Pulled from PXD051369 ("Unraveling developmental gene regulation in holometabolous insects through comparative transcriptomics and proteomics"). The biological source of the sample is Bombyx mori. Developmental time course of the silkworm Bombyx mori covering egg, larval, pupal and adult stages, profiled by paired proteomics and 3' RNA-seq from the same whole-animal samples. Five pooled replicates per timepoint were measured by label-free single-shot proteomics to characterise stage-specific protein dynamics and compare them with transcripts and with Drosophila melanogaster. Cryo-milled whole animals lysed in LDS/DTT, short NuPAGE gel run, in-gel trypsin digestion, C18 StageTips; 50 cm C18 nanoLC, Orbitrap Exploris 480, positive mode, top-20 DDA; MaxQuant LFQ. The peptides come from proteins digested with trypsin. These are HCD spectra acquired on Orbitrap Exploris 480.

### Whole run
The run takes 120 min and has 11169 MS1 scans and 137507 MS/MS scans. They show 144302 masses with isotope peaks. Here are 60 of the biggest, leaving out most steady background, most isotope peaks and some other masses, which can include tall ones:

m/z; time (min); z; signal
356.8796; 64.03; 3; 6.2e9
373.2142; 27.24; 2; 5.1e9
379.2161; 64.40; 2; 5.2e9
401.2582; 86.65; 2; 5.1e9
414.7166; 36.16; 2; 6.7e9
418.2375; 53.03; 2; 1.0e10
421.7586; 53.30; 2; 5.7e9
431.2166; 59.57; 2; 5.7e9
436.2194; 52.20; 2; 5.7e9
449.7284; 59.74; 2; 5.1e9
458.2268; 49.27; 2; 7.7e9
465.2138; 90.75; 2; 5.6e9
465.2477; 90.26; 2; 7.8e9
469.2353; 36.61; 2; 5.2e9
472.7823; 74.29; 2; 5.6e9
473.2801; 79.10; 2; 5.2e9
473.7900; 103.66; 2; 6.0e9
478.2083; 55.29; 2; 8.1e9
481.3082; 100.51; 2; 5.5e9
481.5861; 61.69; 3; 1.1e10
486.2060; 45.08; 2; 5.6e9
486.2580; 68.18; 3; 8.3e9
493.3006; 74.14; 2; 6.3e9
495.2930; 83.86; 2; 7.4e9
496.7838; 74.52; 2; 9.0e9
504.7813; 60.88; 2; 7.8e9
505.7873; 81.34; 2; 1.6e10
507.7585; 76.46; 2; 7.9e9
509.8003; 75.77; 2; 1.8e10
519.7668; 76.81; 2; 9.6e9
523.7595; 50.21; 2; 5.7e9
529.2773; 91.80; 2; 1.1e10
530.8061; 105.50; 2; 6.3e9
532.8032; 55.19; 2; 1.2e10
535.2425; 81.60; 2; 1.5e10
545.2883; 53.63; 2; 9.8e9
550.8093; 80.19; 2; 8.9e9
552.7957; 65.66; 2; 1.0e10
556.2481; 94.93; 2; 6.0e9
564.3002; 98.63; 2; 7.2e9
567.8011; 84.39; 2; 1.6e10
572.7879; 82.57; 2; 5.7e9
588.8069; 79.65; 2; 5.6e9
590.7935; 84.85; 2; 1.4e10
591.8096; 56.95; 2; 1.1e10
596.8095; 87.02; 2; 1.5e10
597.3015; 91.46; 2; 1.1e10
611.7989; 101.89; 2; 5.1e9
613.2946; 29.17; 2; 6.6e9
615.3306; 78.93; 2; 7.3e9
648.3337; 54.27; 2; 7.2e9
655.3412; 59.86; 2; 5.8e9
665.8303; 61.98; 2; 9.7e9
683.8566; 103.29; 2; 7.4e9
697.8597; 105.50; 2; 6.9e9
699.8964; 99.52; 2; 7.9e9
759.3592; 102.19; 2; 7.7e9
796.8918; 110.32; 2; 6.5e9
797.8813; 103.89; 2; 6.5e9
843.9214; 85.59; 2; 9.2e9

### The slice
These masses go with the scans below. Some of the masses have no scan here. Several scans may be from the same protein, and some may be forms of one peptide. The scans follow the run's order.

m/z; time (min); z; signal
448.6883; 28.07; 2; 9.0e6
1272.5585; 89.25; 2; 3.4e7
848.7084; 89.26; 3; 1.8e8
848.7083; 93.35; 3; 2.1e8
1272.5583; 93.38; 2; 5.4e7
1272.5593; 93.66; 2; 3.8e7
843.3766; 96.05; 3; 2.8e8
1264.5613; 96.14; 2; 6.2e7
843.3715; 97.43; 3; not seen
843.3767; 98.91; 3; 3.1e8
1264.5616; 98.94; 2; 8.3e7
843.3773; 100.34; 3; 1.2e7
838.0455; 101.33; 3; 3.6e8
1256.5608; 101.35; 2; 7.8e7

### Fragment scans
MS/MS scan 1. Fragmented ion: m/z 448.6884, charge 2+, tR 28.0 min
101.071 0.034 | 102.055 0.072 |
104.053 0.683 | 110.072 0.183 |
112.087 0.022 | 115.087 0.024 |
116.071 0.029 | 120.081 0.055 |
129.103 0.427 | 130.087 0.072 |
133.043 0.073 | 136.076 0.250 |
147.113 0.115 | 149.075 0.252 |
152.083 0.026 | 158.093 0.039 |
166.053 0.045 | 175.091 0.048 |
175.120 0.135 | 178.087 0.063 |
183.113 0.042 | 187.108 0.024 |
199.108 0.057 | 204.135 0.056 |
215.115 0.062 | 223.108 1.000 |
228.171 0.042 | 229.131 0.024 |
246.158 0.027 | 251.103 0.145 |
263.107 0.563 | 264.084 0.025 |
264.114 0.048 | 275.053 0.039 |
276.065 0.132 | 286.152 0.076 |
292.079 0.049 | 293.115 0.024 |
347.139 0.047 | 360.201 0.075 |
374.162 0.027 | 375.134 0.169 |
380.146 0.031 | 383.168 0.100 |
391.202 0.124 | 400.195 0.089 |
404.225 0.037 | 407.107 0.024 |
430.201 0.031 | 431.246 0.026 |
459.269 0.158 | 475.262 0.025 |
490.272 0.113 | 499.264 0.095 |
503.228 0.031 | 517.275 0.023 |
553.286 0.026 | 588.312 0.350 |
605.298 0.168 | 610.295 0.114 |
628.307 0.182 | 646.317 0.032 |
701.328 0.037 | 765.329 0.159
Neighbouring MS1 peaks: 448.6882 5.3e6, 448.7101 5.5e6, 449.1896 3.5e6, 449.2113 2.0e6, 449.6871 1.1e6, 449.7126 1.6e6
Best match: MC[Carbamidomethyl]DVKPM[Oxidation]
Match confidence: firm
Fragment matches:
m/z 102.055: y(1)-CH4SO
m/z 104.053: immonium M
m/z 133.043: immonium C(cam)
m/z 166.053: y(1)
m/z 199.108: y(2)-CH4SO
m/z 263.107: y(2)
m/z 264.084: a(2)
m/z 292.079: b(2)
m/z 374.162: y(6)-H2O++
m/z 375.134: internal C[Carbamidomethyl]DV
m/z 383.168: y(6)++
m/z 391.202: y(3)
m/z 407.107: b(3)
m/z 490.272: y(4)
m/z 503.228: internal C[Carbamidomethyl]DVK
m/z 605.298: y(5)
m/z 701.328: y(6)-CH4SO
m/z 765.329: y(6)

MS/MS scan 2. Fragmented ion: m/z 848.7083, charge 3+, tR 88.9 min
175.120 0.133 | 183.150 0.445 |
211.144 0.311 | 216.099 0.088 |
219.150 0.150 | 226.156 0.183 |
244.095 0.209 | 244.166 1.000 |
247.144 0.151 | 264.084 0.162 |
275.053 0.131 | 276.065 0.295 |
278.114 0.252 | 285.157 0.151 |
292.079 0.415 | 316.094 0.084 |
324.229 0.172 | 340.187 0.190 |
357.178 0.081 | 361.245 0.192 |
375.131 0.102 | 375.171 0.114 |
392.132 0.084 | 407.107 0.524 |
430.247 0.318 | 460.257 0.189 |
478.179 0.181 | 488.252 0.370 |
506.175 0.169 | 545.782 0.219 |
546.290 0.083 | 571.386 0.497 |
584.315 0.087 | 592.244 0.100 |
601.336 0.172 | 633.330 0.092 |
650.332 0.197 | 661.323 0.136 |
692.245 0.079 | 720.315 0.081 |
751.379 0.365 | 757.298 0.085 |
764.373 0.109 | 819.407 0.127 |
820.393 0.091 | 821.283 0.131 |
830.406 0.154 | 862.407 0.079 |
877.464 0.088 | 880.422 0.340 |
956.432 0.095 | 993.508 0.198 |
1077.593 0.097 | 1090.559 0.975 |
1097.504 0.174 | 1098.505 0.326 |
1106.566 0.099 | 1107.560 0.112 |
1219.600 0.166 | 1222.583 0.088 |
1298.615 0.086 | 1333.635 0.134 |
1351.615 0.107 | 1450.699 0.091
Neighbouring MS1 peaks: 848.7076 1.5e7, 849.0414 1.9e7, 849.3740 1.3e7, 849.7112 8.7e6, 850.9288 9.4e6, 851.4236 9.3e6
Best match: MC[Carbamidomethyl]DVKPM[Oxidation]M[Oxidation]WNEPLETGYWPK
Match confidence: firm
Fragment matches:
m/z 183.150: internal PL-CO
m/z 211.144: internal PL
m/z 216.099: internal NE-CO
m/z 226.156: y(2)-H2O
m/z 244.095: internal NE
m/z 244.166: y(2)
m/z 264.084: a(2)
m/z 276.065: internal C[Carbamidomethyl]D
m/z 292.079: b(2)
m/z 340.187: internal EPL
m/z 375.131: internal C[Carbamidomethyl]DV
m/z 392.132: internal PM[Oxidation]M[Oxidation]
m/z 407.107: b(3)
m/z 430.247: y(3)
m/z 478.179: a(4)
m/z 488.252: y(8)-H2O++
m/z 506.175: b(4)
m/z 545.782: y(9)++
m/z 650.332: y(5)
m/z 661.323: internal PLETGY
m/z 751.379: y(6)
m/z 862.407: y(7)-H2O
m/z 880.422: y(7)
m/z 993.508: y(8)
m/z 1090.559: y(9)
m/z 1219.600: y(10)
m/z 1333.635: y(11)

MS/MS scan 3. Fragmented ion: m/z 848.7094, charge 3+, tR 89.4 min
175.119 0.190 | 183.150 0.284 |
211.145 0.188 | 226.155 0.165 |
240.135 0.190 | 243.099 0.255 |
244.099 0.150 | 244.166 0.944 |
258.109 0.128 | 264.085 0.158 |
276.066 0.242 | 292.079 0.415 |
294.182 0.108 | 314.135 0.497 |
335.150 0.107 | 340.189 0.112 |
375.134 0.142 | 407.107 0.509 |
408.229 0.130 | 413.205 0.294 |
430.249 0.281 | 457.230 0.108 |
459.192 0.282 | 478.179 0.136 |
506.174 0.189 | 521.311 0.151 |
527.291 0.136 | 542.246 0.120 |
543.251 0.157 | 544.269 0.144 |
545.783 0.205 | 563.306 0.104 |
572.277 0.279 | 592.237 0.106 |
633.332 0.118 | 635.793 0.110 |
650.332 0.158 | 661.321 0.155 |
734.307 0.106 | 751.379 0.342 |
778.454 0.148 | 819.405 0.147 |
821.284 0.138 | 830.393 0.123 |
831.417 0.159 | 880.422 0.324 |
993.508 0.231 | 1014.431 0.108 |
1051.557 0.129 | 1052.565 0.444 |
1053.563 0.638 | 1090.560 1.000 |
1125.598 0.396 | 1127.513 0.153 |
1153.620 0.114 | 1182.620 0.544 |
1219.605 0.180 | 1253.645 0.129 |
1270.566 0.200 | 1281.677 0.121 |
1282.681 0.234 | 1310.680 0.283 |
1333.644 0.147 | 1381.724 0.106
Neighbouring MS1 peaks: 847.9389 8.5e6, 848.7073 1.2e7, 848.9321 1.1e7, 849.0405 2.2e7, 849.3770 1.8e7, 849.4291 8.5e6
Same precursor as scan 2. The peaks in common include that scan's y(5), y(6), y(7), y(8), y(9), y(9)++, y(10) and y(11).
Best match: MC[Carbamidomethyl]DVKPM[Oxidation]M[Oxidation]WNEPLETGYWPK
Match confidence: firm
Fragment matches:
m/z 226.155: y(2)-H2O
m/z 244.166: y(2)
m/z 264.085: a(2)
m/z 292.079: b(2)
m/z 340.189: internal EPL
m/z 375.134: internal C[Carbamidomethyl]DV
m/z 407.107: b(3)
m/z 430.249: y(3)
m/z 478.179: a(4)
m/z 506.174: b(4)
m/z 545.783: y(9)++
m/z 650.332: y(5)
m/z 661.321: internal PLETGY
m/z 751.379: y(6)
m/z 880.422: y(7)
m/z 993.508: y(8)
m/z 1090.560: y(9)
m/z 1219.605: y(10)
m/z 1333.644: y(11)

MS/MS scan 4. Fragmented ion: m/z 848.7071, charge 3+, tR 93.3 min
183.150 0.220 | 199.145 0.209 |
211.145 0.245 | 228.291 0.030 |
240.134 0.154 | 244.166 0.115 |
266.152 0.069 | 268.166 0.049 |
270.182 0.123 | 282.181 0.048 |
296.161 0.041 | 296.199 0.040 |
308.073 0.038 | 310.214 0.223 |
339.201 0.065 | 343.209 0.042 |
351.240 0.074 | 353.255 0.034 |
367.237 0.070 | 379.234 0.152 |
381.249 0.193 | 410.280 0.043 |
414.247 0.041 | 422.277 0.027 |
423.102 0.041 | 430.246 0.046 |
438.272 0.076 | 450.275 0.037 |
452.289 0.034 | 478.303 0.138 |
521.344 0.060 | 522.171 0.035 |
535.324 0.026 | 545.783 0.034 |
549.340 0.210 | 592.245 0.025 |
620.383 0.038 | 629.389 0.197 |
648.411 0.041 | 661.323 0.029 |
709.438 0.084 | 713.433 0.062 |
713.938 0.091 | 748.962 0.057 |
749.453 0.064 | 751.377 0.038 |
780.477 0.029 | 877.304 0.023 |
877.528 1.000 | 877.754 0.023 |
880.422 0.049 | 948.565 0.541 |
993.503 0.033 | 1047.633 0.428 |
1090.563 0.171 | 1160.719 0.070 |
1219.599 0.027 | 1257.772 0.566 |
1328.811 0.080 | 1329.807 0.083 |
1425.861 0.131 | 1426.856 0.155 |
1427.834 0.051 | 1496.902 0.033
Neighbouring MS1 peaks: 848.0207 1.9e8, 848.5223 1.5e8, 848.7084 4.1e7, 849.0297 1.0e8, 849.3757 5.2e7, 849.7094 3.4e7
Best match: M[Oxidation]C[Carbamidomethyl]DVKPMM[Oxidation]WNEPLETGYWPK
Match confidence: tentative
Competing matches: M[Oxidation]C[Carbamidomethyl]DVKPM[Oxidation]MWNEPLETGYWPK (tentative)
The peaks do not settle the modification site.
Fragment matches (best match):
m/z 244.166: y(2)
m/z 308.073: b(2)
m/z 423.102: b(3)
m/z 430.246: y(3)
m/z 522.171: b(4)
m/z 545.783: y(9)++
m/z 751.377: y(6)
m/z 880.422: y(7)
m/z 993.503: y(8)
m/z 1090.563: y(9)
m/z 1219.599: y(10)

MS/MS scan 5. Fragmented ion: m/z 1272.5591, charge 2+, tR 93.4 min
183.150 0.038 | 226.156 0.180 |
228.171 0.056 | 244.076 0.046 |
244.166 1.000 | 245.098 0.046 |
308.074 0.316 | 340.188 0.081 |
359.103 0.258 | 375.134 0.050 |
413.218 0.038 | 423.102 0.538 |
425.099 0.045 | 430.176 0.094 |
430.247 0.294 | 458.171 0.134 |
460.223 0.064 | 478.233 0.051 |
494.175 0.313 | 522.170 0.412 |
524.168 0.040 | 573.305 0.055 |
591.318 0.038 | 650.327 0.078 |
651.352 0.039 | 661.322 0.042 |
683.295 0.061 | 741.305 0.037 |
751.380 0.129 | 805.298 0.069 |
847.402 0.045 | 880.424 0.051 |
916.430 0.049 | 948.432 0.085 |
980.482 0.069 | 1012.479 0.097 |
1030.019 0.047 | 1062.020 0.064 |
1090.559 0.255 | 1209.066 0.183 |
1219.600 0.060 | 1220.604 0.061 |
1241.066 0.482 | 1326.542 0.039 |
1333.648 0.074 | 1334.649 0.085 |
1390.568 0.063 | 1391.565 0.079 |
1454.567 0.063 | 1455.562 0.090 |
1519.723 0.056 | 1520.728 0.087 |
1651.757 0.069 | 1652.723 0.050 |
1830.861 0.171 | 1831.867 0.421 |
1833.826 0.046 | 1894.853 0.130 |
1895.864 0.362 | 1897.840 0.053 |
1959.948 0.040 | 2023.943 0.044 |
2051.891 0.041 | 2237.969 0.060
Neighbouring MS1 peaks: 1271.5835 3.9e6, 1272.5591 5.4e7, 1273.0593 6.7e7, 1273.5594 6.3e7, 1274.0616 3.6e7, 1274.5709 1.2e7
Same neutral mass as scan 2, at another charge, but 4 min later. A modification may sit on another residue here, which would move the fragments between the two sites. Recurring here: that scan's y(2), y(3), y(5), y(6), y(7), y(9), y(10) and y(11).
Best match: M[Oxidation]C[Carbamidomethyl]DVKPMM[Oxidation]WNEPLETGYWPK
Match confidence: fair
Competing matches: M[Oxidation]C[Carbamidomethyl]DVKPM[Oxidation]MWNEPLETGYWPK (speculative)
The peaks do not settle the modification site.
Fragment matches (best match):
m/z 226.156: y(2)-H2O
m/z 228.171: internal VK
m/z 244.076: b(2)-CH4SO
m/z 244.166: y(2)
m/z 308.074: b(2)
m/z 340.188: internal EPL
m/z 359.103: b(3)-CH4SO
m/z 375.134: internal C[Carbamidomethyl]DV
m/z 413.218: y(3)-NH3
m/z 423.102: b(3)
m/z 430.176: internal WNE
m/z 430.247: y(3)
m/z 458.171: b(4)-CH4SO
m/z 494.175: a(4)
m/z 522.170: b(4)
m/z 650.327: y(5)
m/z 661.322: internal PLETGY
m/z 751.380: y(6)
m/z 805.298: internal PMM[Oxidation]WNE
m/z 880.424: y(7)
m/z 1090.559: y(9)
m/z 1219.600: y(10)
m/z 1220.604: y(10) M+1
m/z 1333.648: y(11)
m/z 1334.649: y(11) M+1
m/z 1390.568: b(11)-CH4SO
m/z 1391.565: b(11)-CH4SO M+1
m/z 1454.567: b(11)
m/z 1455.562: b(11) M+1
m/z 1519.723: y(12)
m/z 1520.728: y(12) M+1
m/z 1830.861: y(15)-CH4SO
m/z 1894.853: y(15)

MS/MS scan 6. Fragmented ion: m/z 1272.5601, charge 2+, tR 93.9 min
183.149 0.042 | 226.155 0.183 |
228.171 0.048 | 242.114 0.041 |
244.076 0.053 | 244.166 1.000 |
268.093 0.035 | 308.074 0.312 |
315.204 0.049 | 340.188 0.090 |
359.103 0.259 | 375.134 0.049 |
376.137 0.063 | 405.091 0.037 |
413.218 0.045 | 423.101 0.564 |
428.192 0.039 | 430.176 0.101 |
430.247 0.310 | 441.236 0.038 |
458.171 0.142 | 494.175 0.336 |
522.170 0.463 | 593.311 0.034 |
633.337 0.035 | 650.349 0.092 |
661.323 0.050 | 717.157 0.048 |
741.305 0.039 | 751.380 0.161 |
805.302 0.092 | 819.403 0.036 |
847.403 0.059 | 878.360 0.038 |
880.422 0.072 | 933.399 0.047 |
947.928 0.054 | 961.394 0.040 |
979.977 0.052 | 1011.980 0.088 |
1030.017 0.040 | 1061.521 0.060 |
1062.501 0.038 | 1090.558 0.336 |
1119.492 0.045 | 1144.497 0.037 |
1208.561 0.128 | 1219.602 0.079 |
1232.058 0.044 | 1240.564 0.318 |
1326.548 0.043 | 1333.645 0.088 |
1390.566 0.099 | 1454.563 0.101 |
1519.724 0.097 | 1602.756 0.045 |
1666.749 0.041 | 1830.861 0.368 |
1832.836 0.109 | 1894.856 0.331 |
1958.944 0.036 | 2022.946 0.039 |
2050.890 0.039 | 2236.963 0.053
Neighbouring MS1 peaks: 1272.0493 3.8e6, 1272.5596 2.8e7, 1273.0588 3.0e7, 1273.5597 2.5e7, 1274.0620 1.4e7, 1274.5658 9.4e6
Same neutral mass as scan 3, in a different charge state, but 4 min later. A modification may sit on another residue here, which would move the fragments between the two sites. The peaks in common include that scan's y(2), y(3), y(6), y(7), y(9), y(10) and y(11).
Best match: M[Oxidation]C[Carbamidomethyl]DVKPMM[Oxidation]WNEPLETGYWPK
Match confidence: firm
Fragment matches:
m/z 226.155: y(2)-H2O
m/z 228.171: internal VK
m/z 244.076: b(2)-CH4SO
m/z 244.166: y(2)
m/z 308.074: b(2)
m/z 340.188: internal EPL
m/z 359.103: b(3)-CH4SO
m/z 375.134: internal C[Carbamidomethyl]DV
m/z 376.137: internal PMM[Oxidation]
m/z 405.091: b(3)-H2O
m/z 413.218: y(3)-NH3
m/z 423.101: b(3)
m/z 430.176: internal WNE
m/z 430.247: y(3)
m/z 441.236: internal PLET
m/z 458.171: b(4)-CH4SO
m/z 494.175: a(4)
m/z 522.170: b(4)
m/z 593.311: y(4)
m/z 661.323: internal PLETGY
m/z 751.380: y(6)
m/z 805.302: internal PMM[Oxidation]WNE
m/z 878.360: b(7)
m/z 880.422: y(7)
m/z 947.928: y(15)++
m/z 961.394: b(8)-CH4SO
m/z 979.977: y(16)-CH4SO++
m/z 1011.980: y(16)++
m/z 1061.521: y(17)++
m/z 1090.558: y(9)
m/z 1219.602: y(10)
m/z 1240.564: precursor-CH4SO++
m/z 1333.645: y(11)
m/z 1390.566: b(11)-CH4SO
m/z 1454.563: b(11)
m/z 1519.724: y(12)
m/z 1602.756: y(13)-CH4SO
m/z 1666.749: y(13)
m/z 1830.861: y(15)-CH4SO
m/z 1894.856: y(15)
m/z 1958.944: y(16)-CH4SO
m/z 2022.946: y(16)
m/z 2236.963: b(18)-CH4SO

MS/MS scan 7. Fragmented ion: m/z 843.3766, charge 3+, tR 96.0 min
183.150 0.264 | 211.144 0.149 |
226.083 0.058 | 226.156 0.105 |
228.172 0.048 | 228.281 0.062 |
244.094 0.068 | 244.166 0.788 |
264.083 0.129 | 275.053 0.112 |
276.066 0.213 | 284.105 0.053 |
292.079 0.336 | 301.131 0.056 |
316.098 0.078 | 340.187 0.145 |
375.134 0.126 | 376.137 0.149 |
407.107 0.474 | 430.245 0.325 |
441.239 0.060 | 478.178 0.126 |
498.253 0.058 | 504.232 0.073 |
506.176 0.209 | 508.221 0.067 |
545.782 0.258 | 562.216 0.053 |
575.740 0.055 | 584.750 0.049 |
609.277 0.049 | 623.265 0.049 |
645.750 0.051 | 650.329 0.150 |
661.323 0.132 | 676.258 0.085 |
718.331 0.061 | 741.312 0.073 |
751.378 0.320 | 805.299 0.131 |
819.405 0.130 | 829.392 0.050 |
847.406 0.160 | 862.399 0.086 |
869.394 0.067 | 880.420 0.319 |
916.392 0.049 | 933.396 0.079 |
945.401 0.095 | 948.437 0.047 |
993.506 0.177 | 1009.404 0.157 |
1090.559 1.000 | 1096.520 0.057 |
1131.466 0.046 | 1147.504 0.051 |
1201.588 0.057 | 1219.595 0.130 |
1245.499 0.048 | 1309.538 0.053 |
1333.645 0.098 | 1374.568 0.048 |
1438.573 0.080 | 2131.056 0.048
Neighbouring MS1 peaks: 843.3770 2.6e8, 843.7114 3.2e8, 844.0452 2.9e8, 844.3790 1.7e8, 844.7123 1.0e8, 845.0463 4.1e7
Relative to scan 2, this peptide measures about 16.00 Da lighter. Recurring here: scan 2's y(5), y(6), y(7), y(8), y(9), y(9)++, y(10) and y(11).
Best match: MC[Carbamidomethyl]DVKPMM[Oxidation]WNEPLETGYWPK
Match confidence: tentative
Competing matches: MC[Carbamidomethyl]DVKPM[Oxidation]MWNEPLETGYWPK (tentative)
The peaks do not settle the modification site.
Fragment matches (best match):
m/z 183.150: internal PL-CO
m/z 211.144: internal PL
m/z 226.083: internal NE-H2O
m/z 226.156: y(2)-H2O
m/z 228.172: internal VK
m/z 244.094: internal NE
m/z 244.166: y(2)
m/z 264.083: a(2)
m/z 276.066: internal C[Carbamidomethyl]D
m/z 292.079: b(2)
m/z 301.131: internal WN
m/z 340.187: internal EPL
m/z 375.134: internal C[Carbamidomethyl]DV
m/z 376.137: internal PMM[Oxidation]
m/z 407.107: b(3)
m/z 430.245: y(3)
m/z 478.178: a(4)
m/z 498.253: internal PLETG
m/z 504.232: internal KPMM[Oxidation]
m/z 506.176: b(4)
m/z 508.221: internal TGYW
m/z 545.782: y(9)++
m/z 562.216: internal PMM[Oxidation]W
m/z 650.329: y(5)
m/z 661.323: internal PLETGY
m/z 676.258: internal PMM[Oxidation]WN
m/z 751.378: y(6)
m/z 805.299: internal PMM[Oxidation]WNE
m/z 880.420: y(7)
m/z 945.401: b(8)-CH4SO
m/z 993.506: y(8)
m/z 1009.404: b(8)
m/z 1090.559: y(9)
m/z 1201.588: y(10)-H2O
m/z 1219.595: y(10)
m/z 1333.645: y(11)
m/z 1374.568: b(11)-CH4SO
m/z 1438.573: b(11)

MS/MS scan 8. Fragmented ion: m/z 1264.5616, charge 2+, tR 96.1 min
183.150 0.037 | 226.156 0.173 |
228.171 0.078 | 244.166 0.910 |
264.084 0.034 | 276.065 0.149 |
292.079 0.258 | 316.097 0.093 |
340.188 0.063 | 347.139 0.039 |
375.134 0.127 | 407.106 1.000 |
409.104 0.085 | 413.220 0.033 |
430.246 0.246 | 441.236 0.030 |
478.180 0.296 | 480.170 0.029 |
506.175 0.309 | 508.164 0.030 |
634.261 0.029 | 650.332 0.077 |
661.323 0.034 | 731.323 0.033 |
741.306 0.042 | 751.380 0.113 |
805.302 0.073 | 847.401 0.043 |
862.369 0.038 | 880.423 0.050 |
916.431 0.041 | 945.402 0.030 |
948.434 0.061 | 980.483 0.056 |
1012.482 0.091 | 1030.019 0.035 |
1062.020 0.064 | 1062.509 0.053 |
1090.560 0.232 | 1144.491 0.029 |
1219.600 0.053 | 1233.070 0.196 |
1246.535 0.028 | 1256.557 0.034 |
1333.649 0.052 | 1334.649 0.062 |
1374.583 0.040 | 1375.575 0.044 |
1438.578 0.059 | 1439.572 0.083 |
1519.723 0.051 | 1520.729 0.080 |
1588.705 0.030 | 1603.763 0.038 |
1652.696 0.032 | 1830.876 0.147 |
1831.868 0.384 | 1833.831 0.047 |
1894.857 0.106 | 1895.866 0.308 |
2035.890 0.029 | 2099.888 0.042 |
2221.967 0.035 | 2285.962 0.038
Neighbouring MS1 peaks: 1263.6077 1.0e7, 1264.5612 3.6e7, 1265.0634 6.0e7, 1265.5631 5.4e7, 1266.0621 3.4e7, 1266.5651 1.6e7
Compared with scan 2, this peptide measures about 15.99 Da lighter. Recurring here: that scan's y(2), y(3), y(5), y(6), y(7), y(9), y(10) and y(11).
Best match: MC[Carbamidomethyl]DVKPMM[Oxidation]WNEPLETGYWPK
Match confidence: good
Competing matches: MC[Carbamidomethyl]DVKPM[Oxidation]MWNEPLETGYWPK (speculative)
The peaks do not settle the modification site.
Fragment matches (best match):
m/z 226.156: y(2)-H2O
m/z 228.171: internal VK
m/z 244.166: y(2)
m/z 264.084: a(2)
m/z 276.065: internal C[Carbamidomethyl]D
m/z 292.079: b(2)
m/z 340.188: internal EPL
m/z 375.134: internal C[Carbamidomethyl]DV
m/z 407.106: b(3)
m/z 413.220: y(3)-NH3
m/z 430.246: y(3)
m/z 441.236: internal PLET
m/z 478.180: a(4)
m/z 506.175: b(4)
m/z 650.332: y(5)
m/z 661.323: internal PLETGY
m/z 731.323: b(6)
m/z 751.380: y(6)
m/z 805.302: internal PMM[Oxidation]WNE
m/z 862.369: b(7)
m/z 880.423: y(7)
m/z 945.402: b(8)-CH4SO
m/z 1090.560: y(9)
m/z 1219.600: y(10)
m/z 1333.649: y(11)
m/z 1334.649: y(11) M+1
m/z 1438.578: b(11)
m/z 1439.572: b(11) M+1
m/z 1519.723: y(12)
m/z 1520.729: y(12) M+1
m/z 1894.857: y(15)

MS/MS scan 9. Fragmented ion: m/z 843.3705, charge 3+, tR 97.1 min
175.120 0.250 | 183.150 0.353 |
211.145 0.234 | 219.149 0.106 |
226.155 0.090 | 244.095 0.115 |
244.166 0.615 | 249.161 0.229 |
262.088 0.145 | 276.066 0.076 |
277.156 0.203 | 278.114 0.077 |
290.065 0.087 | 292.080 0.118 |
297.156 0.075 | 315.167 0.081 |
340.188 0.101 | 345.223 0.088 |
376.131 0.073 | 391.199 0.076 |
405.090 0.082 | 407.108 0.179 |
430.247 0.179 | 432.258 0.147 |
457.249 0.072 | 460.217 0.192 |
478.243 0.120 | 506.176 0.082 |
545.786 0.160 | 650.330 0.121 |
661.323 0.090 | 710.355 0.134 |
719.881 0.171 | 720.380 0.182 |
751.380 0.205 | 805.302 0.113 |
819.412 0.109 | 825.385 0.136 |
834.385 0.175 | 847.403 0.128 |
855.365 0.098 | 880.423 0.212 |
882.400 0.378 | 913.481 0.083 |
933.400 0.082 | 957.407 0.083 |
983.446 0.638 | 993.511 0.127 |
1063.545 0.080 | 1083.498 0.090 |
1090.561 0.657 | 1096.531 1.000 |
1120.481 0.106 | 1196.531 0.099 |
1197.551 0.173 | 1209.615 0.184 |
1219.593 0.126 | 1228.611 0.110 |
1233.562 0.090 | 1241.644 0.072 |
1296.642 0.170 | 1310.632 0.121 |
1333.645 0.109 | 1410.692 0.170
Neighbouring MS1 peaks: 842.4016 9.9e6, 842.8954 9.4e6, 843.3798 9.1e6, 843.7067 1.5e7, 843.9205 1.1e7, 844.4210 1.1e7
Best match: MC[Carbamidomethyl]DVKPMM[Oxidation]WNEPLETGYWPK
Match confidence: tentative
Competing matches: MC[Carbamidomethyl]DVKPM[Oxidation]MWNEPLETGYWPK (tentative)
The peaks do not settle the modification site.
Fragment matches (best match):
m/z 226.155: y(2)-H2O
m/z 244.166: y(2)
m/z 292.080: b(2)
m/z 297.156: y(4)++
m/z 340.188: internal EPL
m/z 407.108: b(3)
m/z 430.247: y(3)
m/z 506.176: b(4)
m/z 545.786: y(9)++
m/z 650.330: y(5)
m/z 661.323: internal PLETGY
m/z 751.380: y(6)
m/z 805.302: internal PMM[Oxidation]WNE
m/z 880.423: y(7)
m/z 993.511: y(8)
m/z 1090.561: y(9)
m/z 1219.593: y(10)
m/z 1333.645: y(11)
Another precursor seems to contribute: LYNSILTGDYDSAVR [z=2] - y(1) 175.120, b(2) 277.156, b(3) 391.199, y(4) 432.258, y(8) 882.400, y(9) 983.446, y(10) 1096.531, y(11) 1209.615, y(12) 1296.642, y(13) 1410.692

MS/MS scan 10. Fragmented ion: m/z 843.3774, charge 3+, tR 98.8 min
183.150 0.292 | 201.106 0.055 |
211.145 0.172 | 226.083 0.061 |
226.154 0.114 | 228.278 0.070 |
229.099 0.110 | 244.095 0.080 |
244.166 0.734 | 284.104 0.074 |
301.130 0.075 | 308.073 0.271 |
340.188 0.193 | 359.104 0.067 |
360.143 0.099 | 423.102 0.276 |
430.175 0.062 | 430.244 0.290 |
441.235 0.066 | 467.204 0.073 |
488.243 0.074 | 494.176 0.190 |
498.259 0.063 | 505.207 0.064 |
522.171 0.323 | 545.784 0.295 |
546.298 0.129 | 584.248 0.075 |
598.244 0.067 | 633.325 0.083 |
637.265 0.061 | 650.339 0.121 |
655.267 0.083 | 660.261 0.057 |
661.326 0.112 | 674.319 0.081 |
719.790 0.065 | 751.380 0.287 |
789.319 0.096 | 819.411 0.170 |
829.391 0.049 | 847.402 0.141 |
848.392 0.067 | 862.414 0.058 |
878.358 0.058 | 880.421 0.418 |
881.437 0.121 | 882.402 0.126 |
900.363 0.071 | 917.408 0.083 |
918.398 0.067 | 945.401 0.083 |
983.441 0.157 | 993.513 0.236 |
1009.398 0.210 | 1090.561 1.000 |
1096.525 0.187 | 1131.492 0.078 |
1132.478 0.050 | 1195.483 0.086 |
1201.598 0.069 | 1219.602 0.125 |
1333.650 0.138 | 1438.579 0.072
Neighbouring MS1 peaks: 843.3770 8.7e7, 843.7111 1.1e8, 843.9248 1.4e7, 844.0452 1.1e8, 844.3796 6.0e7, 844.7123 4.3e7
The same neutral mass as scan 8, in a different charge state, but 3 min later. A modification may sit on another residue here, which would move the fragments between the two sites. Recurring here: that scan's y(2), y(3), y(5), y(6), y(7), y(9), y(10) and y(11).
Best match: M[Oxidation]C[Carbamidomethyl]DVKPMMWNEPLETGYWPK
Match confidence: firm
Fragment matches:
m/z 183.150: internal PL-CO
m/z 201.106: internal PM-CO
m/z 211.145: internal PL
m/z 226.083: internal NE-H2O
m/z 226.154: y(2)-H2O
m/z 229.099: internal PM
m/z 244.095: internal NE
m/z 244.166: y(2)
m/z 301.130: internal WN
m/z 308.073: b(2)
m/z 340.188: internal EPL
m/z 359.104: b(3)-CH4SO
m/z 360.143: internal PMM
m/z 423.102: b(3)
m/z 430.175: internal WNE
m/z 430.244: y(3)
m/z 441.235: internal PLET
m/z 494.176: a(4)
m/z 498.259: internal PLETG
m/z 505.207: b(8)++
m/z 522.171: b(4)
m/z 545.784: y(9)++
m/z 598.244: b(9)++
m/z 650.339: y(5)
m/z 655.267: b(10)++
m/z 661.326: internal PLETGY
m/z 719.790: b(11)++
m/z 751.380: y(6)
m/z 862.414: y(7)-H2O
m/z 878.358: b(7)
m/z 880.421: y(7)
m/z 882.402: y(14)-H2O++
m/z 945.401: b(8)-CH4SO
m/z 993.513: y(8)
m/z 1009.398: b(8)
m/z 1090.561: y(9)
m/z 1195.483: b(9)
m/z 1201.598: y(10)-H2O
m/z 1219.602: y(10)
m/z 1333.650: y(11)
m/z 1438.579: b(11)

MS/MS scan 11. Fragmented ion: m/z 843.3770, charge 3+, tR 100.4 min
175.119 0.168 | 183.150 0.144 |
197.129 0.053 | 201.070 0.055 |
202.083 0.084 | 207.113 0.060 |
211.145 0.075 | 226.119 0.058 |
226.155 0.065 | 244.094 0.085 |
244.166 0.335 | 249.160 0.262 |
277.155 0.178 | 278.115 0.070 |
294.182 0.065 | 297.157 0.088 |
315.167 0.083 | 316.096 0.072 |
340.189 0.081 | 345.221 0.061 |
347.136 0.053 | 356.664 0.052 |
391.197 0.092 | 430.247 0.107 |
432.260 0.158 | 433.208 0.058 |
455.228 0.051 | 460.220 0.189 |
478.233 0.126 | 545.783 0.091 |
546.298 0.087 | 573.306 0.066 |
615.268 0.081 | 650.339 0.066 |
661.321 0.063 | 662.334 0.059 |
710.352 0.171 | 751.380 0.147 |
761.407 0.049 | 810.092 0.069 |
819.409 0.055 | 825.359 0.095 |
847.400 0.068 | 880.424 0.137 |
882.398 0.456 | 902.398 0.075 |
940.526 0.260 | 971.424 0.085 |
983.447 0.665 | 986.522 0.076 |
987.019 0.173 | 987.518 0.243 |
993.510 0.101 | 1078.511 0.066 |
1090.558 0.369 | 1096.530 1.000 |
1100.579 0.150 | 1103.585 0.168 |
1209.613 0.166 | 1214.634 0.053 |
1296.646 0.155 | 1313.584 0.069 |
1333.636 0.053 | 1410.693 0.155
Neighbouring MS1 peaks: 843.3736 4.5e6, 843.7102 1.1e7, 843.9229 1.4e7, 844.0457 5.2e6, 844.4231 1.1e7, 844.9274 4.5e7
Best match: MC[Carbamidomethyl]DVKPMM[Oxidation]WNEPLETGYWPK
Match confidence: speculative
Competing matches: MC[Carbamidomethyl]DVKPM[Oxidation]MWNEPLETGYWPK (speculative); M[Oxidation]C[Carbamidomethyl]DVKPMMWNEPLETGYWPK (speculative)
The peaks do not settle the modification site.
Fragment matches (best match):
m/z 207.113: y(3)-NH3++
m/z 226.155: y(2)-H2O
m/z 244.166: y(2)
m/z 297.157: y(4)++
m/z 430.247: y(3)
m/z 545.783: y(9)++
m/z 650.339: y(5)
m/z 751.380: y(6)
m/z 880.424: y(7)
m/z 993.510: y(8)
m/z 1090.558: y(9)
m/z 1333.636: y(11)
Another precursor seems to contribute: LYNSILTGDYDSAVR [z=2] - y(1) 175.119, b(2) 277.155, b(3) 391.197, y(4) 432.260, b(4) 478.233, y(6) 710.352, y(8) 882.398, y(9) 983.447, y(10) 1096.530, y(11) 1209.613, y(12) 1296.646, y(13) 1410.693

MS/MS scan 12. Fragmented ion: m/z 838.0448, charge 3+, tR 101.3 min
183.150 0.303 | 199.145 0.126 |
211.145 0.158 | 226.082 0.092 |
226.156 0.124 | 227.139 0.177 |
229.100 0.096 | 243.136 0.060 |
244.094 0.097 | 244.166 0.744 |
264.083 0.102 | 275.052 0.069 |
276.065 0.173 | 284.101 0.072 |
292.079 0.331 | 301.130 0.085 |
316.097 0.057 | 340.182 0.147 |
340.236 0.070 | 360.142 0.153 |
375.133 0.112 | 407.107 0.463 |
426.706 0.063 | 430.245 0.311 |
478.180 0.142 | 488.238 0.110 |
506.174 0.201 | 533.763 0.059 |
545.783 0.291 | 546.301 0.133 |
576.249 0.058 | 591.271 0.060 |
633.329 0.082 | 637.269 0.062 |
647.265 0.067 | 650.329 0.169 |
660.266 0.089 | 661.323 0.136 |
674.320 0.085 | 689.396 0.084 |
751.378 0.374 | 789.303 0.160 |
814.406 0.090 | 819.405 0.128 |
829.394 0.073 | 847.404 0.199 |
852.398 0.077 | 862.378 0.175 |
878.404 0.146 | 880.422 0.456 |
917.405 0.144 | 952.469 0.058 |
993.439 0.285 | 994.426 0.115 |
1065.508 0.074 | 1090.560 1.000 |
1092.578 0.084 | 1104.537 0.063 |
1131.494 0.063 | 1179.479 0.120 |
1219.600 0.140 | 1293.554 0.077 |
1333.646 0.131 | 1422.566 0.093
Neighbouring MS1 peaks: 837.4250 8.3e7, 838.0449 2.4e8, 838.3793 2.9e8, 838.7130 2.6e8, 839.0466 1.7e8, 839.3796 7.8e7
Relative to scan 8, the neutral mass is about 16.00 Da lighter. The peaks in common include scan 8's y(2), y(3), y(5), y(6), y(7), y(9), y(10) and y(11). Shifted by that mass: scan 8's b(11) to 1422.566.
Best match: MC[Carbamidomethyl]DVKPMMWNEPLETGYWPK
Match confidence: firm
Fragment matches:
m/z 183.150: internal PL-CO
m/z 211.145: internal PL
m/z 226.082: internal NE-H2O
m/z 226.156: y(2)-H2O
m/z 227.139: y(2)-NH3
m/z 229.100: internal PM
m/z 243.136: internal LE
m/z 244.094: internal NE
m/z 244.166: y(2)
m/z 264.083: a(2)
m/z 276.065: internal C[Carbamidomethyl]D
m/z 292.079: b(2)
m/z 301.130: internal WN
m/z 360.142: internal PMM
m/z 375.133: internal C[Carbamidomethyl]DV
m/z 407.107: b(3)
m/z 430.245: y(3)
m/z 478.180: a(4)
m/z 488.238: internal KPMM
m/z 506.174: b(4)
m/z 545.783: y(9)++
m/z 647.265: b(10)++
m/z 650.329: y(5)
m/z 660.266: internal PMMWN
m/z 661.323: internal PLETGY
m/z 751.378: y(6)
m/z 789.303: internal PMMWNE
m/z 880.422: y(7)
m/z 1090.560: y(9)
m/z 1179.479: b(9)
m/z 1219.600: y(10)
m/z 1333.646: y(11)
m/z 1422.566: b(11)

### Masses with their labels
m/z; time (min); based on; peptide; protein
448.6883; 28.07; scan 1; MC[Carbamidomethyl]DVKPM[Oxidation]; SP1
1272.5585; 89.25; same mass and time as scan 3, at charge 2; MC[Carbamidomethyl]DVKPM[Oxidation]M[Oxidation]WNEPLETGYWPK; SP1
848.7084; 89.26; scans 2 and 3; MC[Carbamidomethyl]DVKPM[Oxidation]M[Oxidation]WNEPLETGYWPK; SP1
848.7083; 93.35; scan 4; M[Oxidation]C[Carbamidomethyl]DVKPMM[Oxidation]WNEPLETGYWPK (site uncertain); SP1
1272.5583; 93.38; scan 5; M[Oxidation]C[Carbamidomethyl]DVKPMM[Oxidation]WNEPLETGYWPK (site uncertain); SP1
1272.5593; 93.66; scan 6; M[Oxidation]C[Carbamidomethyl]DVKPMM[Oxidation]WNEPLETGYWPK; SP1
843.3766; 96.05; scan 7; MC[Carbamidomethyl]DVKPMM[Oxidation]WNEPLETGYWPK (site uncertain); SP1
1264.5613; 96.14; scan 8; MC[Carbamidomethyl]DVKPMM[Oxidation]WNEPLETGYWPK (site uncertain); SP1
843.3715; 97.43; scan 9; MC[Carbamidomethyl]DVKPMM[Oxidation]WNEPLETGYWPK (site uncertain); SP1
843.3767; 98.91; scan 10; M[Oxidation]C[Carbamidomethyl]DVKPMMWNEPLETGYWPK; SP1
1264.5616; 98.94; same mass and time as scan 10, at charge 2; M[Oxidation]C[Carbamidomethyl]DVKPMMWNEPLETGYWPK; SP1
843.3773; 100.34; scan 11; MC[Carbamidomethyl]DVKPMM[Oxidation]WNEPLETGYWPK (site uncertain); SP1
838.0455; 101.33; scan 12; MC[Carbamidomethyl]DVKPMMWNEPLETGYWPK; SP1
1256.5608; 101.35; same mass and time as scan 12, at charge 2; MC[Carbamidomethyl]DVKPMMWNEPLETGYWPK; SP1

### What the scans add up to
- Scans 1, 2, 3, 4, 5, 6, 7, 8, 9, 10, 11 and 12: 2 peptides of Sex-specific storage-protein 1 (SP1, P09179). These scans cover residues 288-307 of its 747 residues.